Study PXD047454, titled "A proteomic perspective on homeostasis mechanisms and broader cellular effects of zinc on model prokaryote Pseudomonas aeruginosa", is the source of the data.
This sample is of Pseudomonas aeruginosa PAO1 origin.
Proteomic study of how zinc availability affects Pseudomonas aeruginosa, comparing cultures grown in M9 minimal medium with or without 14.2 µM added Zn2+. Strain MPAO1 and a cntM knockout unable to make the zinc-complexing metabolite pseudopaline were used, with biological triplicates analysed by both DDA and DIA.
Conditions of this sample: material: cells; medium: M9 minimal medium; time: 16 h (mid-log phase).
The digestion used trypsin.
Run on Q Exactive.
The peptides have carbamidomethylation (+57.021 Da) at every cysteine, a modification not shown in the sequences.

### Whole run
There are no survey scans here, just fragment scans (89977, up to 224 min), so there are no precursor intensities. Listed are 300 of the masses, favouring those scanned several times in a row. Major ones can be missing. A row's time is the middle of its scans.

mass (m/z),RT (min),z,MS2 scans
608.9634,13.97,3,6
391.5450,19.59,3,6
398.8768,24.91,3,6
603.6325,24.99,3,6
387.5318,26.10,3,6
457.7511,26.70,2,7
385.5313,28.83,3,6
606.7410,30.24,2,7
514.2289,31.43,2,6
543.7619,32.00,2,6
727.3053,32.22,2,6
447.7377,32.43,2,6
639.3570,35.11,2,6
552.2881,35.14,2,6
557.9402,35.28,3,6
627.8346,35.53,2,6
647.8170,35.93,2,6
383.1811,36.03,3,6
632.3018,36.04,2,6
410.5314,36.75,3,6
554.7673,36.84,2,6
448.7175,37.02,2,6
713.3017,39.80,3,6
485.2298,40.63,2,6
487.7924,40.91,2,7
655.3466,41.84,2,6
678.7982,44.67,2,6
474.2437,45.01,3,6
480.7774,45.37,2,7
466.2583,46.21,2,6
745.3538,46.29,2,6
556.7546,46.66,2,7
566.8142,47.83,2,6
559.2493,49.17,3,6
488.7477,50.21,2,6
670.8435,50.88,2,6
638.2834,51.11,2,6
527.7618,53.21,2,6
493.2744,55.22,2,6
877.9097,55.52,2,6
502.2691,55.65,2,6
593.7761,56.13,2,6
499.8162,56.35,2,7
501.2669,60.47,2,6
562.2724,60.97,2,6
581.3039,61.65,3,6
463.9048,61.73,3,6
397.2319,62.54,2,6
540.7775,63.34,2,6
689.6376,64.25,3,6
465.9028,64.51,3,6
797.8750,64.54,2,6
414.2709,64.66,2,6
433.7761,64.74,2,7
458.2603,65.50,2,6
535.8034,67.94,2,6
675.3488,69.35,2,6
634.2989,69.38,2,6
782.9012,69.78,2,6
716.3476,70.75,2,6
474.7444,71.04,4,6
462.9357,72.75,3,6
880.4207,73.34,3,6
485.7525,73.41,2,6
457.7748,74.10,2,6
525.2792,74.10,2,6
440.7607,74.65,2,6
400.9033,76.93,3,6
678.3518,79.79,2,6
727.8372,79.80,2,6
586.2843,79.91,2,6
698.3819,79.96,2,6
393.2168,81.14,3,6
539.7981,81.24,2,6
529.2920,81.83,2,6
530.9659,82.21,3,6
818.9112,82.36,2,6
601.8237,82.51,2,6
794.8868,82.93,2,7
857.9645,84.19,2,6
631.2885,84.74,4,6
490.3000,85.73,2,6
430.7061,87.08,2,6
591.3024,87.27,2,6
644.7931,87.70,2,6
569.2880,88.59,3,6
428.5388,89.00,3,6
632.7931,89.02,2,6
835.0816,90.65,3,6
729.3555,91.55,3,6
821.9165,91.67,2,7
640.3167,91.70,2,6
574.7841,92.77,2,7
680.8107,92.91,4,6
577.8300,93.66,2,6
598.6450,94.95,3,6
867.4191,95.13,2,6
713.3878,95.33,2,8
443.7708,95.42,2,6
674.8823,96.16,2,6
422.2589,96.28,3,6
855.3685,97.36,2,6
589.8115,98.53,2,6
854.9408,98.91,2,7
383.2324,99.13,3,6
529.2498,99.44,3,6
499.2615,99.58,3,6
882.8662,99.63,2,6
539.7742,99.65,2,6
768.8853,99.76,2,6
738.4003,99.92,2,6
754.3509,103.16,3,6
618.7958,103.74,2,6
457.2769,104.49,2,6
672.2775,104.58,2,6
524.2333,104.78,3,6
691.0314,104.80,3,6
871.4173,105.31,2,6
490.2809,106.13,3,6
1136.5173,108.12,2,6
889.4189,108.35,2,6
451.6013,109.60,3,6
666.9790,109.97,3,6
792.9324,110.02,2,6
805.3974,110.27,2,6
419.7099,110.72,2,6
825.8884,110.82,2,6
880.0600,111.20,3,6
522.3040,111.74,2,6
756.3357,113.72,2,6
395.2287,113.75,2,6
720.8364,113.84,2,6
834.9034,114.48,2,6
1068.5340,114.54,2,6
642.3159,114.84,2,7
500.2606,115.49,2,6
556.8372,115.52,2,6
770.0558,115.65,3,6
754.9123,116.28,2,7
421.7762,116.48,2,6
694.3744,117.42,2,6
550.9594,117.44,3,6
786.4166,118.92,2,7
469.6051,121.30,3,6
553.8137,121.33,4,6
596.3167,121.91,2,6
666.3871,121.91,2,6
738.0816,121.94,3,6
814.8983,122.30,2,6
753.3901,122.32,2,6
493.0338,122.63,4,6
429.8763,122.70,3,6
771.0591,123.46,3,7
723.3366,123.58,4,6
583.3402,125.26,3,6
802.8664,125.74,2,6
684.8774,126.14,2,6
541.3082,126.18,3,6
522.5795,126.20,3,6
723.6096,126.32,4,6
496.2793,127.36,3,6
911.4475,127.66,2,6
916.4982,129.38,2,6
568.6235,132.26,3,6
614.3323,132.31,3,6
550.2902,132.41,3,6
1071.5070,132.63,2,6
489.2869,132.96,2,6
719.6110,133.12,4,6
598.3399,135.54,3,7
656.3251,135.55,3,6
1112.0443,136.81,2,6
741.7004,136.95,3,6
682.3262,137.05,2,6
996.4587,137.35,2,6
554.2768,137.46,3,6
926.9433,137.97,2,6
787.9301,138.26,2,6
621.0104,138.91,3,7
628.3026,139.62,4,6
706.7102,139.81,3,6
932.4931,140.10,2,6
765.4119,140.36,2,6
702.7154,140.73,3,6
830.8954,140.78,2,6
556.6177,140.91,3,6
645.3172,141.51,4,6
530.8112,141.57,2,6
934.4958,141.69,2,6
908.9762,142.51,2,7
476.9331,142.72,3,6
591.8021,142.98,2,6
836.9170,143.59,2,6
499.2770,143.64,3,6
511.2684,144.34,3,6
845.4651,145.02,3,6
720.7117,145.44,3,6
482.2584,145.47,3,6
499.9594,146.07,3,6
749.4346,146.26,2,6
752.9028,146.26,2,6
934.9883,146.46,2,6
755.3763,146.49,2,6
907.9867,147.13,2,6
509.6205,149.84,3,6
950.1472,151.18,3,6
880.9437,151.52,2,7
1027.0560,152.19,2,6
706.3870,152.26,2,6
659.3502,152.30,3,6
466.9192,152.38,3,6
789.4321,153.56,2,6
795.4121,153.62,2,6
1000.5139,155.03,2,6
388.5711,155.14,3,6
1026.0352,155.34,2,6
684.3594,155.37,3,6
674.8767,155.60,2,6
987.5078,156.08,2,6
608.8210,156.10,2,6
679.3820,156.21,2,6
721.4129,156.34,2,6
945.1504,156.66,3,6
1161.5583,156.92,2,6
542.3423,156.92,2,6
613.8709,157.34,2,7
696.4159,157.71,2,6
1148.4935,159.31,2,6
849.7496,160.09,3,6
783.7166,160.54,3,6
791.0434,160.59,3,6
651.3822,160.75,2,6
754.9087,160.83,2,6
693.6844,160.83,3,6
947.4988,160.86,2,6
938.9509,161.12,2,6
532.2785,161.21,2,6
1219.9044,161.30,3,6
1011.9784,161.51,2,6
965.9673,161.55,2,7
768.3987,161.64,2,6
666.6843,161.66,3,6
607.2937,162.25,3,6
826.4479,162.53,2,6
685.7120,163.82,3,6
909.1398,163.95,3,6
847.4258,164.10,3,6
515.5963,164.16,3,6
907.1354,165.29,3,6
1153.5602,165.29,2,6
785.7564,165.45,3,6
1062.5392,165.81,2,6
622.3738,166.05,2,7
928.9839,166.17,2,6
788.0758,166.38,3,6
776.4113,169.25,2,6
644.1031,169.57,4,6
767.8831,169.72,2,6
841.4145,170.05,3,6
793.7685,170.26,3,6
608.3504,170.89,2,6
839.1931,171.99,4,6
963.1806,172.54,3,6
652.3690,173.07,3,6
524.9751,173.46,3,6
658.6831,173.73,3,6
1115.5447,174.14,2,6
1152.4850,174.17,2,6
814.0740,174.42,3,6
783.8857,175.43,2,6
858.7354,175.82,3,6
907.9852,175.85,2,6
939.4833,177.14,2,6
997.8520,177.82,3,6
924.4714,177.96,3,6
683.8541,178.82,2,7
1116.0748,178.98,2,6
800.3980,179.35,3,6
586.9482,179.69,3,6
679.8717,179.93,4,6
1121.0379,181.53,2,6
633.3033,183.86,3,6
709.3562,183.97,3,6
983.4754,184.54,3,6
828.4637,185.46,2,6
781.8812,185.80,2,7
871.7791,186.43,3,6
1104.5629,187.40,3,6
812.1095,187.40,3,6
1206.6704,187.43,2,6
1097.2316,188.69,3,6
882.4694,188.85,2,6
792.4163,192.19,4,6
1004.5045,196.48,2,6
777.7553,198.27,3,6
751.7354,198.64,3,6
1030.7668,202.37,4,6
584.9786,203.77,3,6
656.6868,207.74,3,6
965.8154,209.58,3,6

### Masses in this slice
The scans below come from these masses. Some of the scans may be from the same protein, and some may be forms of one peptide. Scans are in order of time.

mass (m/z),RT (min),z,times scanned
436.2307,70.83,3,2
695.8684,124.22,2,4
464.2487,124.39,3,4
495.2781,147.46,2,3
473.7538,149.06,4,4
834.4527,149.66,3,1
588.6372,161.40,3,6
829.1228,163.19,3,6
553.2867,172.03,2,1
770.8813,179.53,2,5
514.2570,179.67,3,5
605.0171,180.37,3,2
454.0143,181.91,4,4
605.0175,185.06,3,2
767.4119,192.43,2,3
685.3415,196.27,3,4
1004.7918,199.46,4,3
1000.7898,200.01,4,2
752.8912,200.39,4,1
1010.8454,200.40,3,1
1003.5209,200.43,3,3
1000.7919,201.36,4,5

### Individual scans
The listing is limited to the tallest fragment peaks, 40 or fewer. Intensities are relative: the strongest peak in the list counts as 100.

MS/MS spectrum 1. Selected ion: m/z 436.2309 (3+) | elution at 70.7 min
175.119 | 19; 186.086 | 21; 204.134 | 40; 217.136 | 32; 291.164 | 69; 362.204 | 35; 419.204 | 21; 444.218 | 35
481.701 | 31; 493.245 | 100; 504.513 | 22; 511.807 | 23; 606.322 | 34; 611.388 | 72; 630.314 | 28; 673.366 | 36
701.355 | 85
Best hit: GRETVSALMASGK
Probability correct: 99%
Source protein: Probable glyceraldehyde-3-phosphate dehydrogenase (PA2323, Q9I1F5)
Fragment ions: 204.134 [y2]; 291.164 [y3]; 362.204 [y4]; 493.245 [y5]; 606.322 [y6]; 444.218 [b4]; 630.314 [b6]; 701.355 [b7]

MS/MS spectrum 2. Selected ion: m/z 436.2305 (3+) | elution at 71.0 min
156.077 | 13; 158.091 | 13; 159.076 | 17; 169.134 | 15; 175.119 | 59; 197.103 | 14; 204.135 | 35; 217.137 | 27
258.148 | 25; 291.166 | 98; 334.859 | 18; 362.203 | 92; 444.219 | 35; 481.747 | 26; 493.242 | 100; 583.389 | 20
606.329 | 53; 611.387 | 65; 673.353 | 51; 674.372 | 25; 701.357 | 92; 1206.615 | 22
Same precursor as scan 1 and at about the same time. Recurring here: scan 1's b4, b7, y2, y3, y4, y5 and y6.
Best hit: GRETVSALMASGK
Probability correct: 99%
Source protein: Probable glyceraldehyde-3-phosphate dehydrogenase (PA2323, Q9I1F5)
Fragment ions: 204.135 [y2]; 291.166 [y3]; 362.203 [y4]; 493.242 [y5]; 606.329 [y6]; 444.219 [b4]; 701.357 [b7]; 197.103 [b2-NH3]; 159.076 [int(SA)]

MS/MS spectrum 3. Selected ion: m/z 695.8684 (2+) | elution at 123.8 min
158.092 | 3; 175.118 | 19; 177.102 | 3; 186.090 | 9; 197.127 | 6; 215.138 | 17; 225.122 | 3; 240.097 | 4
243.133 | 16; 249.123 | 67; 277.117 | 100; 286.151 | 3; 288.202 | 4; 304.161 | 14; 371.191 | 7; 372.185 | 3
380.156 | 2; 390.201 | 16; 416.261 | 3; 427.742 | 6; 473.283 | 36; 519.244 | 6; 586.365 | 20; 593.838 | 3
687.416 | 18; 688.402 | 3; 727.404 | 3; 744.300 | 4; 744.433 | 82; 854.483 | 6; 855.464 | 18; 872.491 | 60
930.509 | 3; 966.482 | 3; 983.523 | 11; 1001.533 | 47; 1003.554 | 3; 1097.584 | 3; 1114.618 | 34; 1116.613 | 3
Best hit: FELEQGTLGQIR
Probability correct: 99%
Source protein: Probable glyceraldehyde-3-phosphate dehydrogenase (PA2323, Q9I1F5)
Fragment ions: 175.118 [y1]; 288.202 [y2]; 416.261 [y3]; 473.283 [y4]; 586.365 [y5]; 687.416 [y6]; 744.433 [y7]; 872.491 [y8]; 1001.533 [y9]; 1114.618 [y10]; 277.117 [b2]; 390.201 [b3]; 519.244 [b4]; 158.092 [y1-NH3]; 727.404 [y7-NH3]; 854.483 [y8-H2O]; 855.464 [y8-NH3]; 427.742 [y8-H2O 2+]; 983.523 [y9-H2O]; 1097.584 [y10-NH3]; 249.123 [a2]; 197.127 [int(TL-H2O)]; 215.138 [int(TL)]; 225.122 [int(EL-H2O)]; 243.133 [int(EL)]; 371.191 [int(LEQ)]

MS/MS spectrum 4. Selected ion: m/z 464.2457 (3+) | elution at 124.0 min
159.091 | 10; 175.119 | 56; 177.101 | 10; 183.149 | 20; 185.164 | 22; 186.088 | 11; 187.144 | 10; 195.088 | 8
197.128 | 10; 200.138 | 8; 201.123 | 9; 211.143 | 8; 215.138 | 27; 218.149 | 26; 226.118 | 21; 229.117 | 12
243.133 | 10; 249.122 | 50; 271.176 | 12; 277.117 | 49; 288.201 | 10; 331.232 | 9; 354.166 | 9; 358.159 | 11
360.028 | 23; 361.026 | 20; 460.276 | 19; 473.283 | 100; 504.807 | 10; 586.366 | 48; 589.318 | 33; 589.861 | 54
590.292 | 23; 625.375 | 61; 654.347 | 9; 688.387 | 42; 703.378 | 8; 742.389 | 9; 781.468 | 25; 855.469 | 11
The same neutral mass as scan 3, in a different charge state and at about the same time. The peaks in common include that scan's b2, y1, y2, y4 and y5.
Best hit: FELEQGTLGQIR
Probability correct: 90%
Source protein: Probable glyceraldehyde-3-phosphate dehydrogenase (PA2323, Q9I1F5)
Fragment ions: 175.119 [y1]; 288.201 [y2]; 473.283 [y4]; 586.366 [y5]; 277.117 [b2]; 271.176 [y2-NH3]; 855.469 [y8-NH3]; 249.122 [a2]

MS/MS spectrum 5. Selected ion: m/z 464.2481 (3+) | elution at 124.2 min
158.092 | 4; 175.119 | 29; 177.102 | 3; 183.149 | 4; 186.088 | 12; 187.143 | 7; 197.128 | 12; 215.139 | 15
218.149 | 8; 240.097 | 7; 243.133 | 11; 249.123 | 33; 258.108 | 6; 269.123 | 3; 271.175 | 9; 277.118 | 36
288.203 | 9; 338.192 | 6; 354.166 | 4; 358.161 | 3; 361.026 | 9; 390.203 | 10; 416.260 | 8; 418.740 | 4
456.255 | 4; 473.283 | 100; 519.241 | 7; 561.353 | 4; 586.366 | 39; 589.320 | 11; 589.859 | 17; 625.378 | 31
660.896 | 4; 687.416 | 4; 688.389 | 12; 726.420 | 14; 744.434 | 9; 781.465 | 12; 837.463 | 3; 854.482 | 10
Same neutral mass as scan 3, in a different charge state and at about the same time. Shared peaks include scan 3's b4, y1, y2, y3, y4, y5, y6 and y7.
Best hit: FELEQGTLGQIR
Probability correct: 99%
Source protein: Probable glyceraldehyde-3-phosphate dehydrogenase (PA2323, Q9I1F5)
Fragment ions: 175.119 [y1]; 288.203 [y2]; 416.260 [y3]; 473.283 [y4]; 586.366 [y5]; 687.416 [y6]; 744.434 [y7]; 277.118 [b2]; 390.203 [b3]; 519.241 [b4]; 158.092 [y1-NH3]; 271.175 [y2-NH3]; 456.255 [y4-NH3]; 726.420 [y7-H2O]; 854.482 [y8-H2O]; 249.123 [a2]; 186.088 [int(QG)]; 187.143 [int(TL-CO)]; 197.128 [int(TL-H2O)]; 215.139 [int(TL)]; 240.097 [int(EQ-H2O)]; 243.133 [int(EL)]; 258.108 [int(EQ)]

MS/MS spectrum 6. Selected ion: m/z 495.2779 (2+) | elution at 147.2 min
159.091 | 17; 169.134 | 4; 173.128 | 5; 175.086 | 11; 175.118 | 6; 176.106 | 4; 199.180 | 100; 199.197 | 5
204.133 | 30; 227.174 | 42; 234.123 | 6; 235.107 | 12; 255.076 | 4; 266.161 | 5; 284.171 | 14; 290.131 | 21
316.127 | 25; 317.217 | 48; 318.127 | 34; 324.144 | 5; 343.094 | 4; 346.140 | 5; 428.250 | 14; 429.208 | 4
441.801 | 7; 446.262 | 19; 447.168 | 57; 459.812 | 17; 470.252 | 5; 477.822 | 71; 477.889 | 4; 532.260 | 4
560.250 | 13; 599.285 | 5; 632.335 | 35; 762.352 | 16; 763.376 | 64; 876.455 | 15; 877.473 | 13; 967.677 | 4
Best hit: LLMWEIGK
Probability correct: 99%
Source protein: Probable glyceraldehyde-3-phosphate dehydrogenase (PA2323, Q9I1F5)
Fragment ions: 204.133 [y2]; 317.217 [y3]; 446.262 [y4]; 632.335 [y5]; 763.376 [y6]; 876.455 [y7]; 227.174 [b2]; 428.250 [y4-H2O]; 199.180 [a2]; 290.131 [int(MW-CO)]; 316.127 [int(WE)]; 318.127 [int(MW)]; 429.208 [int(WEI)]; 447.168 [int(MWE)]; 560.250 [int(LMWE)]; 159.091 [imm W]

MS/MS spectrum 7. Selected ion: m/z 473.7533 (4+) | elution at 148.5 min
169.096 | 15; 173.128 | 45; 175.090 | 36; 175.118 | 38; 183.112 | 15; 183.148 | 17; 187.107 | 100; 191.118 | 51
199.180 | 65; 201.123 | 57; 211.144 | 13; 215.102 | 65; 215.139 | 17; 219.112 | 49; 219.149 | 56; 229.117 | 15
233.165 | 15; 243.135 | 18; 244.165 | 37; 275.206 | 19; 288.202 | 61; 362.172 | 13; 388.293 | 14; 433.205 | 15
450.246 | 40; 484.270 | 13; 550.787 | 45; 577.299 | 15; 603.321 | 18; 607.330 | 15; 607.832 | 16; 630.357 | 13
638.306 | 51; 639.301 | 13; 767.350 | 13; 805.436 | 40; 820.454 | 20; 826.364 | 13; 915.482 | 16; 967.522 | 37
Best hit: VDVFAFIGTHSGASDLKK
Probability correct: 90%
Source protein: Probable glyceraldehyde-3-phosphate dehydrogenase (PA2323, Q9I1F5)
Fragment ions: 275.206 [y2]; 388.293 [y3]; 805.436 [y8]; 550.787 [y11 2+]; 607.330 [y12 2+]; 215.102 [b2]; 187.107 [a2]; 362.172 [int(DVF)]; 433.205 [int(DVFA)]; 607.832 [y12 2+ isotope]

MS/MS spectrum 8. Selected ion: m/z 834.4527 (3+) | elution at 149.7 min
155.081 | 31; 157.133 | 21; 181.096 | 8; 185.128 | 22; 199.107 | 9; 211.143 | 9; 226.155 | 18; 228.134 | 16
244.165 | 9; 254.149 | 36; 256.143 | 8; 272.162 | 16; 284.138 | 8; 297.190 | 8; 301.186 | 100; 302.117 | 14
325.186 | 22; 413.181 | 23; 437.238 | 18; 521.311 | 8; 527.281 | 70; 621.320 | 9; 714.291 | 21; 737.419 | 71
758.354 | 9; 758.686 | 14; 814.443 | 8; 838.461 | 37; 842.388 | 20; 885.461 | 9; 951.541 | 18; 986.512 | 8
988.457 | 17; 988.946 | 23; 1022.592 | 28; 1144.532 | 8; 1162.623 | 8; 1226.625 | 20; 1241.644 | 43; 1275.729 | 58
Best hit: LASLKPGM(+15.99)PWEPGVALTPLPEPGK
Probability correct: 90%
Source protein: Probable glyceraldehyde-3-phosphate dehydrogenase (PA2323, Q9I1F5)
Fragment ions: 301.186 [y3]; 527.281 [y5]; 737.419 [y7]; 838.461 [y8]; 951.541 [y9]; 1022.592 [y10]; 1275.729 [y13]; 185.128 [b2]; 272.162 [b3]; 814.443 [b8]; 1226.625 [b11]; 986.512 [y19-NH3 2+]; 254.149 [b3-H2O]; 297.190 [b6-NH3 2+]; 1162.623 [b11-CH4SO]; 157.133 [a2]; 244.165 [a3]; 155.081 [int(PG)]; 181.096 [int(TP-H2O)]; 199.107 [int(TP)]; 211.143 [int(PL)]; 226.155 [int(KP)]; 228.134 [int(GVA)]; 256.143 [int(PW-CO)]; 284.138 [int(PW)]; 302.117 [int(PGM(+15.99))]; 325.186 [int(PGVA)]; 413.181 [int(PWE)]; 437.238 [int(PLPE)]; 714.291 [int(PGM(+15.99)PWE)]

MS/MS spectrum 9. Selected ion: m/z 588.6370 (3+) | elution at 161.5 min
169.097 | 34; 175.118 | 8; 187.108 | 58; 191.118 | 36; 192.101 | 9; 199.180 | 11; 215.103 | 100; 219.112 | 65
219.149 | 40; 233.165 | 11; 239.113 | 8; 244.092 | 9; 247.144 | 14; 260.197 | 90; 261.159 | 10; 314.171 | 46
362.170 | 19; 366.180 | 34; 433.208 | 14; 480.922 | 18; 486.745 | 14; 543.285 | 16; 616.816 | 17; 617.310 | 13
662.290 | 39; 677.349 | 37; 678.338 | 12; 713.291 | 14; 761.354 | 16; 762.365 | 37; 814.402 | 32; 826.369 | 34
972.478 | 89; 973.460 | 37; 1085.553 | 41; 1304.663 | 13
Compared with scan 7, this peptide measures about 128.09 Da lighter. Recurring here: scan 7's b2. Moved by the same mass, divided by the ion's charge: that scan's y3 to 260.197 (y2 here), y8 to 677.349 (y7 here), y11 2+ to 486.745 (y10 2+ here), y12 2+ to 543.285 (y11 2+ here).
Best hit: VDVFAFIGTHSGASDLK
Probability correct: 99%
Source protein: Probable glyceraldehyde-3-phosphate dehydrogenase (PA2323, Q9I1F5)
Fragment ions: 260.197 [y2]; 677.349 [y7]; 814.402 [y8]; 972.478 [y10]; 486.745 [y10 2+]; 1085.553 [y11]; 543.285 [y11 2+]; 616.816 [y12 2+]; 215.103 [b2]; 314.171 [b3]; 187.108 [a2]; 191.118 [int(FA-CO)]; 219.112 [int(FA)]; 219.149 [int(VF-CO)]; 233.165 [int(FI-CO)]; 239.113 [int(TH)]; 247.144 [int(VF)]; 261.159 [int(FI)]; 362.170 [int(DVF)]; 366.180 [int(FAF)]; 433.208 [int(DVFA)]

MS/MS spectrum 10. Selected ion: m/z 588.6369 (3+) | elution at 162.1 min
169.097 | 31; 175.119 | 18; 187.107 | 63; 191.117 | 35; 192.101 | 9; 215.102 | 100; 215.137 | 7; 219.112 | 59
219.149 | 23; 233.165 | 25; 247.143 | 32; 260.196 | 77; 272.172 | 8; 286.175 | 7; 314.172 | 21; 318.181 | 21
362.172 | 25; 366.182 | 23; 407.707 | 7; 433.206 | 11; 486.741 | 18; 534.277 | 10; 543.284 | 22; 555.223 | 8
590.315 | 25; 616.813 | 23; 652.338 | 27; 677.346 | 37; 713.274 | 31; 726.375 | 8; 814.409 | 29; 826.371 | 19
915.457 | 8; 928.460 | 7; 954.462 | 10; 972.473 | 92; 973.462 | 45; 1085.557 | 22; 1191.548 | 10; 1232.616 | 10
The same precursor as scan 9. The peaks in common include scan 9's y2, y7, y8, y10, y10 2+, y11, y11 2+ and y12 2+.
Best hit: VDVFAFIGTHSGASDLK
Probability correct: 99%
Source protein: Probable glyceraldehyde-3-phosphate dehydrogenase (PA2323, Q9I1F5)
Fragment ions: 260.196 [y2]; 590.315 [y6]; 677.346 [y7]; 814.409 [y8]; 407.707 [y8 2+]; 915.457 [y9]; 972.473 [y10]; 486.741 [y10 2+]; 1085.557 [y11]; 543.284 [y11 2+]; 1232.616 [y12]; 616.813 [y12 2+]; 652.338 [y13 2+]; 215.102 [b2]; 314.172 [b3]; 954.462 [y10-H2O]; 534.277 [y11-H2O 2+]; 187.107 [a2]; 286.175 [a3]; 191.117 [int(FA-CO)]; 219.112 [int(FA)]; 219.149 [int(VF-CO)]; 247.143 [int(VF)]; 318.181 [int(VFA)]; 362.172 [int(DVF)]; 366.182 [int(FAF)]; 433.206 [int(DVFA)]

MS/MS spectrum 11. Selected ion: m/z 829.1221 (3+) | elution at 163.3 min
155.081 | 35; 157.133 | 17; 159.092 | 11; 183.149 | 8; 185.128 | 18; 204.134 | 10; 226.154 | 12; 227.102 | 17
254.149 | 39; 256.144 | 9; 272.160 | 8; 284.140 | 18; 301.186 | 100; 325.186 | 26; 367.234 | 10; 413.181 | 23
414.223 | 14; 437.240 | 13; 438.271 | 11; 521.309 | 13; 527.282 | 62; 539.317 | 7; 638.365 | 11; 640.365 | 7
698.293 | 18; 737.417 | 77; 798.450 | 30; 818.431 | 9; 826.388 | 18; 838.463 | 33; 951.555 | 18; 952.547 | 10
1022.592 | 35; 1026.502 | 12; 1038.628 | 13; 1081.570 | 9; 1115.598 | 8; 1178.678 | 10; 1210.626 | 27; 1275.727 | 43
Against scan 8, this peptide measures about 15.99 Da lighter. Shared peaks include scan 8's b3, y3, y5, y7, y8, y9, y10 and y13. Shifted by that mass: that scan's b8 to 798.450, b11 to 1210.626.
Best hit: LASLKPGMPWEPGVALTPLPEPGK
Probability correct: 99%
Source protein: Probable glyceraldehyde-3-phosphate dehydrogenase (PA2323, Q9I1F5)
Fragment ions: 204.134 [y2]; 301.186 [y3]; 527.282 [y5]; 640.365 [y6]; 737.417 [y7]; 838.463 [y8]; 951.555 [y9]; 1022.592 [y10]; 1178.678 [y12]; 1275.727 [y13]; 638.365 [y13 2+]; 185.128 [b2]; 272.160 [b3]; 798.450 [b8]; 1081.570 [b10]; 1210.626 [b11]; 254.149 [b3-H2O]; 367.234 [b4-H2O]; 157.133 [a2]; 155.081 [int(PG)]; 226.154 [int(KP)]; 227.102 [int(EP)]; 256.144 [int(PW-CO)]; 284.140 [int(PW)]; 325.186 [int(PGVA)]; 413.181 [int(PWE)]; 437.240 [int(PLPE)]; 438.271 [int(PGVAL)]; 539.317 [int(PGVALT)]; 698.293 [int(PGMPWE)]; 159.092 [imm W]

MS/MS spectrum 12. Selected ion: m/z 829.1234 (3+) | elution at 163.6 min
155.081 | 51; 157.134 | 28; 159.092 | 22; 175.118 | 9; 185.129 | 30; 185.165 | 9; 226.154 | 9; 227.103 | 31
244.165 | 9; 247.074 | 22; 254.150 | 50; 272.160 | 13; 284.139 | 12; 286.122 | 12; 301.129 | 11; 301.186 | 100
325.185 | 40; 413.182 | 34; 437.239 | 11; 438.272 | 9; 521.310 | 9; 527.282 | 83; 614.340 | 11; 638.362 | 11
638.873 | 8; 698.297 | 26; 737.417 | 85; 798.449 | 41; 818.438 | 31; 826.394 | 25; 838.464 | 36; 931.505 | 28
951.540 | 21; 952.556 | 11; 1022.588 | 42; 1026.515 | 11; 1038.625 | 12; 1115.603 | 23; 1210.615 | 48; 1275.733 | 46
The same precursor as scan 11 and at about the same time. Shared peaks include that scan's y3, y5, y7, y8, y9, y10, y13 and y13 2+.
Best hit: LASLKPGMPWEPGVALTPLPEPGK
Probability correct: 90%
Source protein: Probable glyceraldehyde-3-phosphate dehydrogenase (PA2323, Q9I1F5)
Fragment ions: 301.186 [y3]; 527.282 [y5]; 737.417 [y7]; 838.464 [y8]; 951.540 [y9]; 1022.588 [y10]; 1275.733 [y13]; 638.362 [y13 2+]; 185.129 [b2]; 272.160 [b3]; 798.449 [b8]; 1210.615 [b11]; 254.150 [b3-H2O]; 157.134 [a2]; 244.165 [a3]; 155.081 [int(PG)]; 226.154 [int(KP)]; 227.103 [int(EP)]; 284.139 [int(PW)]; 286.122 [int(PGM)]; 325.185 [int(PGVA)]; 413.182 [int(PWE)]; 437.239 [int(PLPE)]; 438.272 [int(PGVAL)]; 698.297 [int(PGMPWE)]; 159.092 [imm W]

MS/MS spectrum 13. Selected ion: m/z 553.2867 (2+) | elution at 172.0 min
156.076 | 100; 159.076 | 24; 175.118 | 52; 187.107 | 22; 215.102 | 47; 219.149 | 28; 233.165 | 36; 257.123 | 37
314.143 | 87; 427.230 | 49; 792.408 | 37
Relative to scan 10, the neutral mass is about 658.33 Da lighter. Shared peaks include scan 10's b2. Moved by the same mass: that scan's y8 to 156.076 (y1 here), y9 to 257.123 (y2 here), y10 to 314.143 (y3 here), y11 to 427.230 (y4 here).
Best hit: VDVFAFIGTH
Probability correct: 99%
Source protein: Probable glyceraldehyde-3-phosphate dehydrogenase (PA2323, Q9I1F5)
Fragment ions: 156.076 [y1]; 257.123 [y2]; 314.143 [y3]; 427.230 [y4]; 792.408 [y7]; 215.102 [b2]; 187.107 [a2]; 159.076 [int(GT)]

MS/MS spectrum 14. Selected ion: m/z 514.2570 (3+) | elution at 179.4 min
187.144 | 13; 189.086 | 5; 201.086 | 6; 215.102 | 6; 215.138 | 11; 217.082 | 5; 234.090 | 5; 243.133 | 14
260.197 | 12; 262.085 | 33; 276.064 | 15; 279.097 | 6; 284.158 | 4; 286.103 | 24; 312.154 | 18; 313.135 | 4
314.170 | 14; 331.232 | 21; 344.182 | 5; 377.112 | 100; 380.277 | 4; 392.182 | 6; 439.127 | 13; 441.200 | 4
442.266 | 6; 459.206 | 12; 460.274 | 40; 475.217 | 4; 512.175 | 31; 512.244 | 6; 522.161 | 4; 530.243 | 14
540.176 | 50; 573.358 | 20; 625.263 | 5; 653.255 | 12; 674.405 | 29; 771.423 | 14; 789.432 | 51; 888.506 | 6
Best hit: TCDYIVDTIEALK
Probability correct: 99%
Source protein: Probable glyceraldehyde-3-phosphate dehydrogenase (PA2323, Q9I1F5)
Fragment ions: 260.197 [y2]; 331.232 [y3]; 460.274 [y4]; 573.358 [y5]; 674.405 [y6]; 789.432 [y7]; 888.506 [y8]; 262.085 [b2]; 377.112 [b3]; 540.176 [b4]; 653.255 [b5]; 442.266 [y4-H2O]; 771.423 [y7-H2O]; 522.161 [b4-H2O]; 234.090 [a2]; 625.263 [a5]; 187.144 [int(TI-CO)]; 189.086 [int(DT-CO)]; 201.086 [int(EA)]; 215.102 [int(VD)]; 215.138 [int(TI)]; 217.082 [int(DT)]; 243.133 [int(IE)]; 276.064 [int(CD)]; 279.097 [int(DY)]; 314.170 [int(IEA)]; 344.182 [int(TIE)]; 392.182 [int(DYI)]; 439.127 [int(CDY)]; 459.206 [int(DTIE)]

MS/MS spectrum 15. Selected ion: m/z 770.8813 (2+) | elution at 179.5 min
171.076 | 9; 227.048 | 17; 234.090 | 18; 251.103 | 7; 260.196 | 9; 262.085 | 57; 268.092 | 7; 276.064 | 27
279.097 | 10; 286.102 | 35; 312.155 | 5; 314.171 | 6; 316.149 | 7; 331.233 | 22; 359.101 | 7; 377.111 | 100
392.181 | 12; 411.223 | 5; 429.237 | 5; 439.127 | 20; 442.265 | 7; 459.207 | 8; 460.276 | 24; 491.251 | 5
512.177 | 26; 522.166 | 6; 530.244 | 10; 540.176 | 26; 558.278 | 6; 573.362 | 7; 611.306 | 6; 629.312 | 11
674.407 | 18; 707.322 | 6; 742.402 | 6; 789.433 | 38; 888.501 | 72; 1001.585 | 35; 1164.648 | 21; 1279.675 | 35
Same neutral mass as scan 14, at another charge and at about the same time. The peaks in common include that scan's b4, y2, y3, y4, y5, y6, y7 and y8.
Best hit: TCDYIVDTIEALK
Probability correct: 99%
Source protein: Probable glyceraldehyde-3-phosphate dehydrogenase (PA2323, Q9I1F5)
Fragment ions: 260.196 [y2]; 331.233 [y3]; 460.276 [y4]; 573.362 [y5]; 674.407 [y6]; 789.433 [y7]; 888.501 [y8]; 1001.585 [y9]; 1164.648 [y10]; 1279.675 [y11]; 262.085 [b2]; 377.111 [b3]; 540.176 [b4]; 442.265 [y4-H2O]; 359.101 [b3-H2O]; 522.166 [b4-H2O]; 234.090 [a2]; 512.177 [a4]; 251.103 [int(DY-CO)]; 276.064 [int(CD)]; 279.097 [int(DY)]; 314.171 [int(IEA)]; 316.149 [int(VDT)]; 392.181 [int(DYI)]; 439.127 [int(CDY)]; 459.207 [int(DTIE)]; 491.251 [int(DYIV)]

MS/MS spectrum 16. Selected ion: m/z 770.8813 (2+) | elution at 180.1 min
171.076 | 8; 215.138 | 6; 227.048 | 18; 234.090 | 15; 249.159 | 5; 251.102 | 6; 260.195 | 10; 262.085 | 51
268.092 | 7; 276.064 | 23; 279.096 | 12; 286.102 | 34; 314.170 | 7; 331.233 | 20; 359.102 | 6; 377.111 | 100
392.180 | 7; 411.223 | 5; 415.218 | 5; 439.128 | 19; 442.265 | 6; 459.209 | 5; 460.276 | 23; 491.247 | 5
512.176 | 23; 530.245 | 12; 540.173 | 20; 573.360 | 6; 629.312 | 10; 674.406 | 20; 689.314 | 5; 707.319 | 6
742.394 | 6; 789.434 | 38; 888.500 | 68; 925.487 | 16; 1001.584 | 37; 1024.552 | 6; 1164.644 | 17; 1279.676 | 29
The same precursor as scan 15. Recurring here: that scan's y4, y5, y6, y7, y8, y9, y10 and y11.
Best hit: TCDYIVDTIEALK
Probability correct: 99%
Source protein: Probable glyceraldehyde-3-phosphate dehydrogenase (PA2323, Q9I1F5)
Fragment ions: 260.195 [y2]; 331.233 [y3]; 460.276 [y4]; 573.360 [y5]; 674.406 [y6]; 789.434 [y7]; 888.500 [y8]; 1001.584 [y9]; 1164.644 [y10]; 1279.676 [y11]; 262.085 [b2]; 377.111 [b3]; 540.173 [b4]; 442.265 [y4-H2O]; 359.102 [b3-H2O]; 234.090 [a2]; 512.176 [a4]; 215.138 [int(TI)]; 251.102 [int(DY-CO)]; 276.064 [int(CD)]; 279.096 [int(DY)]; 314.170 [int(IEA)]; 392.180 [int(DYI)]; 415.218 [int(TIEA)]; 439.128 [int(CDY)]; 459.209 [int(DTIE)]; 491.247 [int(DYIV)]

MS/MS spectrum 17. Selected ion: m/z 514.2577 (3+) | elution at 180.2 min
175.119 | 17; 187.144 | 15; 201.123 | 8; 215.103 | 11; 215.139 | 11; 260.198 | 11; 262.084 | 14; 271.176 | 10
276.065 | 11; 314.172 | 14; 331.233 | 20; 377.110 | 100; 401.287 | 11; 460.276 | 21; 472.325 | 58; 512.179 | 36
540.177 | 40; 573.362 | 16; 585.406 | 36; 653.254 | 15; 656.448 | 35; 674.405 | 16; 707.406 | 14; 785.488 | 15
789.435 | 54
The same precursor as scan 14. The peaks in common include scan 14's b4, b5, y2, y3, y4, y5, y6 and y7.
Best hit: TCDYIVDTIEALK
Probability correct: 99%
Source protein: Probable glyceraldehyde-3-phosphate dehydrogenase (PA2323, Q9I1F5)
Fragment ions: 260.198 [y2]; 331.233 [y3]; 460.276 [y4]; 573.362 [y5]; 674.405 [y6]; 789.435 [y7]; 262.084 [b2]; 377.110 [b3]; 540.177 [b4]; 653.254 [b5]; 512.179 [a4]; 187.144 [int(TI-CO)]; 215.103 [int(VD)]; 215.139 [int(TI)]; 276.065 [int(CD)]; 314.172 [int(IEA)]

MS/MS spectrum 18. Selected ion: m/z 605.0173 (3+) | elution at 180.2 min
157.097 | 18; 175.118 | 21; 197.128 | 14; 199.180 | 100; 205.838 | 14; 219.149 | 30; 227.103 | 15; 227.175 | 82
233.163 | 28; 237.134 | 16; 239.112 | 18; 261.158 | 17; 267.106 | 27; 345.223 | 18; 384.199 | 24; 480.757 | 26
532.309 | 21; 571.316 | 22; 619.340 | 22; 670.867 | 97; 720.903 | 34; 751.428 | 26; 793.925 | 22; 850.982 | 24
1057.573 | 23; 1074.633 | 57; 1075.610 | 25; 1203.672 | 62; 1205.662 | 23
Best hit: ILFVHESVLRPFLDK
Probability correct: 90%
Source protein: Probable glyceraldehyde-3-phosphate dehydrogenase (PA2323, Q9I1F5)
Fragment ions: 619.340 [y5]; 1074.633 [y9]; 1203.672 [y10]; 670.867 [y11 2+]; 793.925 [y13 2+]; 227.175 [b2]; 199.180 [a2]; 233.163 [int(LF-CO)]; 237.134 [int(VH)]; 239.112 [int(HE-CO)]; 261.158 [int(LF)]; 267.106 [int(HE)]; 384.199 [int(FVH)]

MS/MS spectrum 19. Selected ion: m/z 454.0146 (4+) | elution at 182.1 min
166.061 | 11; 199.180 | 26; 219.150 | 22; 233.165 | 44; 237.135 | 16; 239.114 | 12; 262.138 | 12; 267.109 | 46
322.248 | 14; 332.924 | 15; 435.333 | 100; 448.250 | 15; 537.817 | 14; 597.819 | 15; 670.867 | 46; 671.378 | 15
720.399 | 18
Best hit: ILFVHESVLRPFLDK
Probability correct: 90%
Source protein: Probable glyceraldehyde-3-phosphate dehydrogenase (PA2323, Q9I1F5)
Fragment ions: 262.138 [y2]; 537.817 [y9 2+]; 670.867 [y11 2+]; 720.399 [y12 2+]; 199.180 [a2]

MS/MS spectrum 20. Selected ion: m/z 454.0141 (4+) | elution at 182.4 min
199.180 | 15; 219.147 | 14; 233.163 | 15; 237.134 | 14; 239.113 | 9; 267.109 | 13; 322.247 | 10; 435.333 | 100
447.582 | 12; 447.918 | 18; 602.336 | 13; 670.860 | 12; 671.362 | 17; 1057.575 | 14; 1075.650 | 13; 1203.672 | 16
Best hit: ILFVHESVLRPFLDK
Probability correct: 60%
Alternative assignments: other (prob. 40%)
Source protein: Probable glyceraldehyde-3-phosphate dehydrogenase (PA2323, Q9I1F5), if the peptide is right
Fragment ions: 1203.672 [y10]; 602.336 [y10 2+]; 670.860 [y11 2+]; 447.582 [y11 3+]; 199.180 [a2]; 447.918 [y11 3+ isotope]; 671.362 [y11 2+ isotope]

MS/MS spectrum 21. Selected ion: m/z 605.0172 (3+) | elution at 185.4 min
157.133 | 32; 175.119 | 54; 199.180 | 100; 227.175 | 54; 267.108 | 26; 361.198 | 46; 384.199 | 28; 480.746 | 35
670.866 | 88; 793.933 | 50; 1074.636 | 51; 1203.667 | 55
Same precursor as scan 18, but 5 min later. The peaks in common include scan 18's b2, y10, y11 2+ and y13 2+.
Best hit: ILFVHESVLRPFLDK
Probability correct: 90%
Source protein: Probable glyceraldehyde-3-phosphate dehydrogenase (PA2323, Q9I1F5)
Fragment ions: 1203.667 [y10]; 670.866 [y11 2+]; 793.933 [y13 2+]; 227.175 [b2]; 199.180 [a2]; 267.108 [int(HE)]; 384.199 [int(FVH)]

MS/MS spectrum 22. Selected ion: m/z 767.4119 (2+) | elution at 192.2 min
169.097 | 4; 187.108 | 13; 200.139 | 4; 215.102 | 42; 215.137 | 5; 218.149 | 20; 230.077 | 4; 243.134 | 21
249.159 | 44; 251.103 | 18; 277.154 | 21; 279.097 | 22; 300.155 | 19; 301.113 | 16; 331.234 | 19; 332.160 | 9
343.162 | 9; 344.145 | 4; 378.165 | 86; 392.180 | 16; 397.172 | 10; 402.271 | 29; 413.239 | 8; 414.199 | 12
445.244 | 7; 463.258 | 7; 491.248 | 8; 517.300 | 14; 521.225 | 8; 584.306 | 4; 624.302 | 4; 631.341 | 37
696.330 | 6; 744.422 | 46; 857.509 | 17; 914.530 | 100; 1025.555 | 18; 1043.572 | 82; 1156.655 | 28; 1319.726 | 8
Best hit: VDYLEGLLNDALAK
Probability correct: 99%
Source protein: Probable glyceraldehyde-3-phosphate dehydrogenase (PA2323, Q9I1F5)
Fragment ions: 218.149 [y2]; 331.234 [y3]; 402.271 [y4]; 517.300 [y5]; 631.341 [y6]; 744.422 [y7]; 857.509 [y8]; 914.530 [y9]; 1043.572 [y10]; 1156.655 [y11]; 1319.726 [y12]; 215.102 [b2]; 378.165 [b3]; 491.248 [b4]; 200.139 [y2-H2O]; 1025.555 [y10-H2O]; 187.108 [a2]; 463.258 [a4]; 215.137 [int(LE-CO)]; 230.077 [int(ND)]; 243.134 [int(LE)]; 249.159 [int(YL-CO)]; 251.103 [int(DY-CO)]; 277.154 [int(YL)]; 279.097 [int(DY)]; 300.155 [int(LEG)]; 301.113 [int(NDA)]; 343.162 [int(LND)]; 392.180 [int(DYL)]; 413.239 [int(LEGL)]; 414.199 [int(LNDA)]; 521.225 [int(DYLE)]

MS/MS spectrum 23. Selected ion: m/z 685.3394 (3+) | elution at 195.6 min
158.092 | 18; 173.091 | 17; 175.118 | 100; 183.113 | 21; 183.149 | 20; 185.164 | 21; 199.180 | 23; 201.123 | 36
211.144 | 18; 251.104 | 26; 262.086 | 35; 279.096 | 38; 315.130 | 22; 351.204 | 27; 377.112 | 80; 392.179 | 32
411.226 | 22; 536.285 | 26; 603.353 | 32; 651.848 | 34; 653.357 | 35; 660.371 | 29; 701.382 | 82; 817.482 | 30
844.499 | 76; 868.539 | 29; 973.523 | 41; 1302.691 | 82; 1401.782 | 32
Against scan 17, the neutral mass is about 513.25 Da heavier. The peaks in common include that scan's b2 and b3. Shifted by that mass: that scan's y4 to 973.523 (y8 here), y7 to 1302.691 (y11 here).
Best hit: TCDYIVDTIEALKELDR
Probability correct: 99%
Source protein: Probable glyceraldehyde-3-phosphate dehydrogenase (PA2323, Q9I1F5)
Fragment ions: 175.118 [y1]; 660.371 [y5]; 844.499 [y7]; 973.523 [y8]; 1302.691 [y11]; 651.848 [y11 2+]; 701.382 [y12 2+]; 262.086 [b2]; 377.112 [b3]; 158.092 [y1-NH3]; 251.104 [int(DY-CO)]; 279.096 [int(DY)]; 392.179 [int(DYI)]

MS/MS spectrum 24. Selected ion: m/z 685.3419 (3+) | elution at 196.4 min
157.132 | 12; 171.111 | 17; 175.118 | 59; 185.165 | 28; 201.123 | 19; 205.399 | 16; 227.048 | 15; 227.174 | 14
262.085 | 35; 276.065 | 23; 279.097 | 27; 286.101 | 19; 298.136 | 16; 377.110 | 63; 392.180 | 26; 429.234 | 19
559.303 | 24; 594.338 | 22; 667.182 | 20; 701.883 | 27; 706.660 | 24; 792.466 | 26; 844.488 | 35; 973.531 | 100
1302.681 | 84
Same precursor as scan 23. Shared peaks include that scan's b2, b3, y1, y7, y8 and y11.
Best hit: TCDYIVDTIEALKELDR
Probability correct: 90%
Source protein: Probable glyceraldehyde-3-phosphate dehydrogenase (PA2323, Q9I1F5)
Fragment ions: 175.118 [y1]; 844.488 [y7]; 973.531 [y8]; 594.338 [y10 2+]; 1302.681 [y11]; 262.085 [b2]; 377.110 [b3]; 276.065 [int(CD)]; 279.097 [int(DY)]; 392.180 [int(DYI)]; 429.234 [int(IVDT)]

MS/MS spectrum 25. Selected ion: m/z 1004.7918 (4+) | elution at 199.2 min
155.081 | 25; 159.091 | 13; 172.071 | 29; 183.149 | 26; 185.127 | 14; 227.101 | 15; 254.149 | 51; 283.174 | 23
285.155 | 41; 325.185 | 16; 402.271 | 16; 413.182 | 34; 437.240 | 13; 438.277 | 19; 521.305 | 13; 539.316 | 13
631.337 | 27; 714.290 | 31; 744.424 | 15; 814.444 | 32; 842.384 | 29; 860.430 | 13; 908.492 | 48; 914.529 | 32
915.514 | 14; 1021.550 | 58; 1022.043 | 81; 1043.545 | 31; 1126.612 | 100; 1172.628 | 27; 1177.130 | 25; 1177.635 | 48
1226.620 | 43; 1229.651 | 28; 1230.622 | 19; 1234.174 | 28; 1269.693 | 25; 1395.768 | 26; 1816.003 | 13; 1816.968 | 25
Relative to scan 8, this peptide measures about 1514.80 Da heavier. Recurring here: scan 8's b2, b8 and b11. Shifted by that mass: that scan's y3 to 1816.003 (y17 here).
Best hit: LASLKPGM(+15.99)PWEPGVALTPLPEPGKVDYLEGLLNDALAK
Probability correct: 90%
Source protein: Probable glyceraldehyde-3-phosphate dehydrogenase (PA2323, Q9I1F5)
Fragment ions: 402.271 [y4]; 631.337 [y6]; 744.424 [y7]; 914.529 [y9]; 1816.003 [y17]; 908.492 [y17 2+]; 1021.550 [y19 2+]; 1126.612 [y21 2+]; 1177.130 [y22 2+]; 1395.768 [y27 2+]; 185.127 [b2]; 814.444 [b8]; 1226.620 [b11]; 254.149 [b3-H2O]; 155.081 [int(PG)]; 227.101 [int(EP)]; 283.174 [int(KPG)]; 325.185 [int(PGVA)]; 413.182 [int(PWE)]; 437.240 [int(PLPE)]; 539.316 [int(PGVALT)]; 714.290 [int(PGM(+15.99)PWE)]; 159.091 [imm W]; 1177.635 [y22 2+ isotope]

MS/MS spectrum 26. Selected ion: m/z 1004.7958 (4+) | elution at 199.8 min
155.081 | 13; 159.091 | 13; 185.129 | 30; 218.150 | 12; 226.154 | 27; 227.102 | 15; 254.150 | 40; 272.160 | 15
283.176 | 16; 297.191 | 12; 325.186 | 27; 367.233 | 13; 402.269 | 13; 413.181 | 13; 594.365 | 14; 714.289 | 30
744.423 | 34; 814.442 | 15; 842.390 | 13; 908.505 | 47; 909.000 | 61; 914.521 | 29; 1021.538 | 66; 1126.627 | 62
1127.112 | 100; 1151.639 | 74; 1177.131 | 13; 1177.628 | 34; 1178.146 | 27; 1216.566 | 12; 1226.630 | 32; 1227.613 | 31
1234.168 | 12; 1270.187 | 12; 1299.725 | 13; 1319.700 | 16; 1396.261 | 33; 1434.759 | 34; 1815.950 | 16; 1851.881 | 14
Same precursor as scan 25. Recurring here: scan 25's b11, y4, y7, y9, y17 2+, y19 2+, y21 2+ and y22 2+.
Best hit: LASLKPGM(+15.99)PWEPGVALTPLPEPGKVDYLEGLLNDALAK
Probability correct: 90%
Source protein: Probable glyceraldehyde-3-phosphate dehydrogenase (PA2323, Q9I1F5)
Fragment ions: 218.150 [y2]; 402.269 [y4]; 744.423 [y7]; 914.521 [y9]; 1319.700 [y12]; 1434.759 [y13]; 1815.950 [y17]; 908.505 [y17 2+]; 1021.538 [y19 2+]; 1126.627 [y21 2+]; 1177.131 [y22 2+]; 185.129 [b2]; 272.160 [b3]; 814.442 [b8]; 1226.630 [b11]; 1178.146 [b23 2+]; 254.150 [b3-H2O]; 367.233 [b4-H2O]; 297.191 [b6-NH3 2+]; 155.081 [int(PG)]; 226.154 [int(KP)]; 227.102 [int(EP)]; 283.176 [int(KPG)]; 325.186 [int(PGVA)]; 413.181 [int(PWE)]; 714.289 [int(PGM(+15.99)PWE)]; 159.091 [imm W]; 909.000 [y17 2+ isotope]; 1177.628 [y22 2+ isotope]

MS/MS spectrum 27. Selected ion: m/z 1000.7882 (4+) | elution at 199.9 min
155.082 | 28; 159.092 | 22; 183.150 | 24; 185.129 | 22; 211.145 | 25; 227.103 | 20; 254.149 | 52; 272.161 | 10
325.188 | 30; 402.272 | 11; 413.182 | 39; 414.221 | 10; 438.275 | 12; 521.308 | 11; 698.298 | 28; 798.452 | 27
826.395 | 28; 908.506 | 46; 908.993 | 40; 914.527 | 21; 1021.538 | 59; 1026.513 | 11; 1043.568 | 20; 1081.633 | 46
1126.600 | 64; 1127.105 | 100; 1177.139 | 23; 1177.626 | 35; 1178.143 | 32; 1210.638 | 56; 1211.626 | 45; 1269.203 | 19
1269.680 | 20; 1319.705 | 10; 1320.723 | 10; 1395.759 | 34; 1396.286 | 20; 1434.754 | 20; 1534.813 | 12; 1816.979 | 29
Against scan 25, the neutral mass is about 16.01 Da lighter. Shared peaks include that scan's b2, y4, y9, y17 2+, y19 2+, y21 2+, y22 2+ and y27 2+.
Best hit: LASLKPGMPWEPGVALTPLPEPGKVDYLEGLLNDALAK
Probability correct: 90%
Source protein: Probable glyceraldehyde-3-phosphate dehydrogenase (PA2323, Q9I1F5)
Fragment ions: 402.272 [y4]; 914.527 [y9]; 1043.568 [y10]; 1319.705 [y12]; 1434.754 [y13]; 908.506 [y17 2+]; 1021.538 [y19 2+]; 1126.600 [y21 2+]; 1177.139 [y22 2+]; 1269.203 [y24 2+]; 1395.759 [y27 2+]; 185.129 [b2]; 272.161 [b3]; 798.452 [b8]; 1210.638 [b11]; 1534.813 [b15]; 254.149 [b3-H2O]; 155.082 [int(PG)]; 183.150 [int(PL-CO)]; 211.145 [int(PL)]; 227.103 [int(EP)]; 325.188 [int(PGVA)]; 413.182 [int(PWE)]; 414.221 [int(KPGM)]; 438.275 [int(PGVAL)]; 698.298 [int(PGMPWE)]; 159.092 [imm W]; 1127.105 [y21 2+ isotope]

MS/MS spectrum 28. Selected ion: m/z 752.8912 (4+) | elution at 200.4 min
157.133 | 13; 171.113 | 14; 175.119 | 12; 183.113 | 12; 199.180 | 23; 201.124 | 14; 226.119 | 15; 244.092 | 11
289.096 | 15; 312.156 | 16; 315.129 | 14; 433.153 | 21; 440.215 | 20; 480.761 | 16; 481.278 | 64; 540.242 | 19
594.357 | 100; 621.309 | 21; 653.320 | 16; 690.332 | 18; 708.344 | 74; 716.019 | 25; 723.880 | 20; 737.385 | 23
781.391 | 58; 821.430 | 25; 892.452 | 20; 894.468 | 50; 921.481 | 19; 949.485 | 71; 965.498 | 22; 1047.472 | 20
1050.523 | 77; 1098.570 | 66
Best hit: NPGIVLPQVDLDNAVNEAVTGALSFNGQR
Probability correct: 90%
Source protein: Probable glyceraldehyde-3-phosphate dehydrogenase (PA2323, Q9I1F5)
Fragment ions: 175.119 [y1]; 621.309 [y5]; 708.344 [y6]; 821.430 [y7]; 892.452 [y8]; 949.485 [y9]; 1050.523 [y10]; 481.278 [b5]; 594.357 [b6]; 690.332 [y6-H2O]; 171.113 [int(GI)]; 183.113 [int(VT-H2O)]; 201.124 [int(VT)]; 226.119 [int(PQ)]; 244.092 [int(NE)]; 315.129 [int(NEA)]; 440.215 [int(PQVD)]

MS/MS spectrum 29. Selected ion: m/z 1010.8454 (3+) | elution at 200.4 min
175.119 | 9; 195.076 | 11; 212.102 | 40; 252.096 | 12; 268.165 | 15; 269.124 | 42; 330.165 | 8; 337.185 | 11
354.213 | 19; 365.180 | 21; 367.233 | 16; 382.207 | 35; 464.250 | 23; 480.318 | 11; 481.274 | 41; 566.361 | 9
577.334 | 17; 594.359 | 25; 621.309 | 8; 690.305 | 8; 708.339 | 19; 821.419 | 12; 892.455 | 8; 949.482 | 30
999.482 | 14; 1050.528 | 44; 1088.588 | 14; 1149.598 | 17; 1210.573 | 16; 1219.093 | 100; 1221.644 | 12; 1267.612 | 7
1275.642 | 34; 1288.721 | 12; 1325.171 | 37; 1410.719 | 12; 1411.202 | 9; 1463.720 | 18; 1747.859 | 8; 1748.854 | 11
Compared with scan 28, the neutral mass is about 21.98 Da heavier. The peaks in common include that scan's b6, y1, y5, y6, y7, y8, y9 and y10.
Best hit: NPGIVLPQVDLDNAVNEAVTGALSFNGQR, carrying a sodium ion in place of a proton (+21.982 Da) at an undetermined site
Probability correct: 90%
Source protein: Probable glyceraldehyde-3-phosphate dehydrogenase (PA2323, Q9I1F5)
Fragment ions: 175.119 [y1]; 621.309 [y5]; 708.339 [y6]; 821.419 [y7]; 892.455 [y8]; 949.482 [y9]; 1050.528 [y10]; 1149.598 [y11]; 1463.720 [y14]; 1747.859 [y17]; 999.482 [y19 2+]; 1219.093 [y23 2+]; 1325.171 [y25 2+]; 212.102 [b2]; 269.124 [b3]; 382.207 [b4]; 481.274 [b5]; 594.359 [b6]; 1210.573 [y23-NH3 2+]; 195.076 [b2-NH3]; 252.096 [b3-NH3]; 365.180 [b4-NH3]; 464.250 [b5-NH3]; 577.334 [b6-NH3]; 354.213 [a4]; 566.361 [a6]; 268.165 [int(PGI)]; 367.233 [int(PGIV)]; 480.318 [int(PGIVL)]; 690.305 [int(PQVDLD(+21.98))]; 1748.854 [y17 isotope]

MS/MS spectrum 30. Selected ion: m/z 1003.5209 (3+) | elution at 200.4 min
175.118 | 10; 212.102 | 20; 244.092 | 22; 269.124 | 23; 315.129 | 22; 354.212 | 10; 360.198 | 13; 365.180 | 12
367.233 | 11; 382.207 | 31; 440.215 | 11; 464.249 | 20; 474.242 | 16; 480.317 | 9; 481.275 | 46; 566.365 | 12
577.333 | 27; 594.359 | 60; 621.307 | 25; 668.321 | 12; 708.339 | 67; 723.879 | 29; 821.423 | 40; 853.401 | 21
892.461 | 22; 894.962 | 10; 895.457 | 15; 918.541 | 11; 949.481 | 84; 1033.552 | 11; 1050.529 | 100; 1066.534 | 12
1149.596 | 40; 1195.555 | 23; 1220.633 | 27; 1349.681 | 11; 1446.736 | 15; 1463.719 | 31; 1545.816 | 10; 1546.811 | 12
The same neutral mass as scan 28, in a different charge state and at about the same time. The peaks in common include that scan's b6, y1, y5, y6, y7, y8, y9 and y10.
Best hit: NPGIVLPQVDLDNAVNEAVTGALSFNGQR
Probability correct: 99%
Source protein: Probable glyceraldehyde-3-phosphate dehydrogenase (PA2323, Q9I1F5)
Fragment ions: 175.118 [y1]; 360.198 [y3]; 474.242 [y4]; 621.307 [y5]; 708.339 [y6]; 821.423 [y7]; 892.461 [y8]; 949.481 [y9]; 1050.529 [y10]; 1149.596 [y11]; 1220.633 [y12]; 1349.681 [y13]; 1463.719 [y14]; 212.102 [b2]; 269.124 [b3]; 382.207 [b4]; 481.275 [b5]; 594.359 [b6]; 918.541 [b9]; 1545.816 [b15]; 365.180 [b4-NH3]; 464.249 [b5-NH3]; 577.333 [b6-NH3]; 354.212 [a4]; 566.365 [a6]; 244.092 [int(NE)]; 315.129 [int(NEA)]; 367.233 [int(PGIV)]; 440.215 [int(PQVD)]; 480.317 [int(PGIVL)]; 668.321 [int(PQVDLD)]; 1546.811 [b15 isotope]

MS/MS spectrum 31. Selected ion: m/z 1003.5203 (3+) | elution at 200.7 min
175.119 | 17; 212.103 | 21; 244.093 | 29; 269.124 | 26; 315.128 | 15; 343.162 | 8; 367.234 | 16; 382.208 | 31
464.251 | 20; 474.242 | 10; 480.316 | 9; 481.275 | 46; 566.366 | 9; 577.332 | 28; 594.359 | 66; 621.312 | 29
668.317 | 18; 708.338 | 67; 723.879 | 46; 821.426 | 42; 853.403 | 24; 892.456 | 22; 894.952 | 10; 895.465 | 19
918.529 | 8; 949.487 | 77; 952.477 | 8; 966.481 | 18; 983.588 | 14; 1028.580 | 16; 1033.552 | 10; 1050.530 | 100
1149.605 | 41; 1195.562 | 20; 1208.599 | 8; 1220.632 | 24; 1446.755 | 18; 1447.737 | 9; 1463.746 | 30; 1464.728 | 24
The same precursor as scan 30 and at about the same time. The peaks in common include scan 30's y6, y7, y8, y9, y10, y11, y12 and y14.
Best hit: NPGIVLPQVDLDNAVNEAVTGALSFNGQR
Probability correct: 99%
Source protein: Probable glyceraldehyde-3-phosphate dehydrogenase (PA2323, Q9I1F5)
Fragment ions: 175.119 [y1]; 474.242 [y4]; 621.312 [y5]; 708.338 [y6]; 821.426 [y7]; 892.456 [y8]; 949.487 [y9]; 1050.530 [y10]; 1149.605 [y11]; 1220.632 [y12]; 1463.746 [y14]; 1447.737 [y28 2+]; 212.103 [b2]; 269.124 [b3]; 382.208 [b4]; 481.275 [b5]; 594.359 [b6]; 918.529 [b9]; 1033.552 [b10]; 1446.755 [b14]; 464.251 [b5-NH3]; 577.332 [b6-NH3]; 566.366 [a6]; 244.093 [int(NE)]; 315.128 [int(NEA)]; 343.162 [int(QVD)]; 367.234 [int(PGIV)]; 480.316 [int(PGIVL)]

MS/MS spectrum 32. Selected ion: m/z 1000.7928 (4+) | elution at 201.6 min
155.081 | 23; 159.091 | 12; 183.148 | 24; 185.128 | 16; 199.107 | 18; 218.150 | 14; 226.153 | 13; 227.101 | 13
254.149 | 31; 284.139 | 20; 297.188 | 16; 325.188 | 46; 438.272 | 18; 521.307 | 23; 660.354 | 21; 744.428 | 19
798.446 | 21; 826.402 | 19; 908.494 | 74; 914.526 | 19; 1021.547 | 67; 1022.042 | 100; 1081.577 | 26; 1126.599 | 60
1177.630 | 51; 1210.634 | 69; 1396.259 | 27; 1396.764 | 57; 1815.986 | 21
Same precursor as scan 27, but 2 min later. The peaks in common include scan 27's b2, b8, b11, y9, y17 2+, y19 2+ and y21 2+.
Best hit: LASLKPGMPWEPGVALTPLPEPGKVDYLEGLLNDALAK
Probability correct: 90%
Source protein: Probable glyceraldehyde-3-phosphate dehydrogenase (PA2323, Q9I1F5)
Fragment ions: 218.150 [y2]; 744.428 [y7]; 914.526 [y9]; 660.354 [y12 2+]; 1815.986 [y17]; 908.494 [y17 2+]; 1021.547 [y19 2+]; 1126.599 [y21 2+]; 185.128 [b2]; 798.446 [b8]; 1081.577 [b10]; 1210.634 [b11]; 254.149 [b3-H2O]; 297.188 [b6-NH3 2+]; 155.081 [int(PG)]; 199.107 [int(TP)]; 226.153 [int(KP)]; 227.101 [int(EP)]; 284.139 [int(PW)]; 325.188 [int(PGVA)]; 438.272 [int(PGVAL)]; 159.091 [imm W]; 1022.042 [y19 2+ isotope]

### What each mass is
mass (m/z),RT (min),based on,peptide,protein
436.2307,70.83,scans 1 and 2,GRETVSALMASGK,Probable glyceraldehyde-3-phosphate dehydrogenase (Q9I1F5)
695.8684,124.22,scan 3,FELEQGTLGQIR,Probable glyceraldehyde-3-phosphate dehydrogenase (Q9I1F5)
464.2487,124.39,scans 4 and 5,FELEQGTLGQIR,Probable glyceraldehyde-3-phosphate dehydrogenase (Q9I1F5)
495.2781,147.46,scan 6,LLMWEIGK,Probable glyceraldehyde-3-phosphate dehydrogenase (Q9I1F5)
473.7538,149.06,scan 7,VDVFAFIGTHSGASDLKK,Probable glyceraldehyde-3-phosphate dehydrogenase (Q9I1F5)
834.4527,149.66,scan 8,LASLKPGM(+15.99)PWEPGVALTPLPEPGK,Probable glyceraldehyde-3-phosphate dehydrogenase (Q9I1F5)
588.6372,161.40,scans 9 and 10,VDVFAFIGTHSGASDLK,Probable glyceraldehyde-3-phosphate dehydrogenase (Q9I1F5)
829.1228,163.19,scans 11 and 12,LASLKPGMPWEPGVALTPLPEPGK,Probable glyceraldehyde-3-phosphate dehydrogenase (Q9I1F5)
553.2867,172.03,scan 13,VDVFAFIGTH,Probable glyceraldehyde-3-phosphate dehydrogenase (Q9I1F5)
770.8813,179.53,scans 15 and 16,TCDYIVDTIEALK,Probable glyceraldehyde-3-phosphate dehydrogenase (Q9I1F5)
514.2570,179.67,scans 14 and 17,TCDYIVDTIEALK,Probable glyceraldehyde-3-phosphate dehydrogenase (Q9I1F5)
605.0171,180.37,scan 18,ILFVHESVLRPFLDK,Probable glyceraldehyde-3-phosphate dehydrogenase (Q9I1F5)
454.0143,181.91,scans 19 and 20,ILFVHESVLRPFLDK,Probable glyceraldehyde-3-phosphate dehydrogenase (Q9I1F5)
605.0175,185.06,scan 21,ILFVHESVLRPFLDK,Probable glyceraldehyde-3-phosphate dehydrogenase (Q9I1F5)
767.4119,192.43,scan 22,VDYLEGLLNDALAK,Probable glyceraldehyde-3-phosphate dehydrogenase (Q9I1F5)
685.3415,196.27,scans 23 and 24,TCDYIVDTIEALKELDR,Probable glyceraldehyde-3-phosphate dehydrogenase (Q9I1F5)
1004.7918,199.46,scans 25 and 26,LASLKPGM(+15.99)PWEPGVALTPLPEPGKVDYLEGLLNDALAK,Probable glyceraldehyde-3-phosphate dehydrogenase (Q9I1F5)
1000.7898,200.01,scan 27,LASLKPGMPWEPGVALTPLPEPGKVDYLEGLLNDALAK,Probable glyceraldehyde-3-phosphate dehydrogenase (Q9I1F5)
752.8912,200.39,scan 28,NPGIVLPQVDLDNAVNEAVTGALSFNGQR,Probable glyceraldehyde-3-phosphate dehydrogenase (Q9I1F5)
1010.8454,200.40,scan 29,NPGIVLPQVDLDNAVNEAVTGALSFNGQR + a sodium ion in place of a proton (+21.982 Da) (site open),Probable glyceraldehyde-3-phosphate dehydrogenase (Q9I1F5)
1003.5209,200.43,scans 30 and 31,NPGIVLPQVDLDNAVNEAVTGALSFNGQR,Probable glyceraldehyde-3-phosphate dehydrogenase (Q9I1F5)
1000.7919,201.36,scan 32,LASLKPGMPWEPGVALTPLPEPGKVDYLEGLLNDALAK,Probable glyceraldehyde-3-phosphate dehydrogenase (Q9I1F5)

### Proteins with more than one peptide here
- Scans 1, 2, 3, 4, 5, 6, 7, 8, 9, 10, 11, 12, 13, 14, 15, 16, 17, 18, 19, 21, 22, 23, 24, 25, 26, 27, 28, 29, 30, 31 and 32: 13 peptides of Probable glyceraldehyde-3-phosphate dehydrogenase (PA2323, Q9I1F5). These scans cover residues 123-130, 142-158, 163-174, 243-273, 291-319, 325-339 and 344-381 of its 541 residues. Scan 20 may belong here too.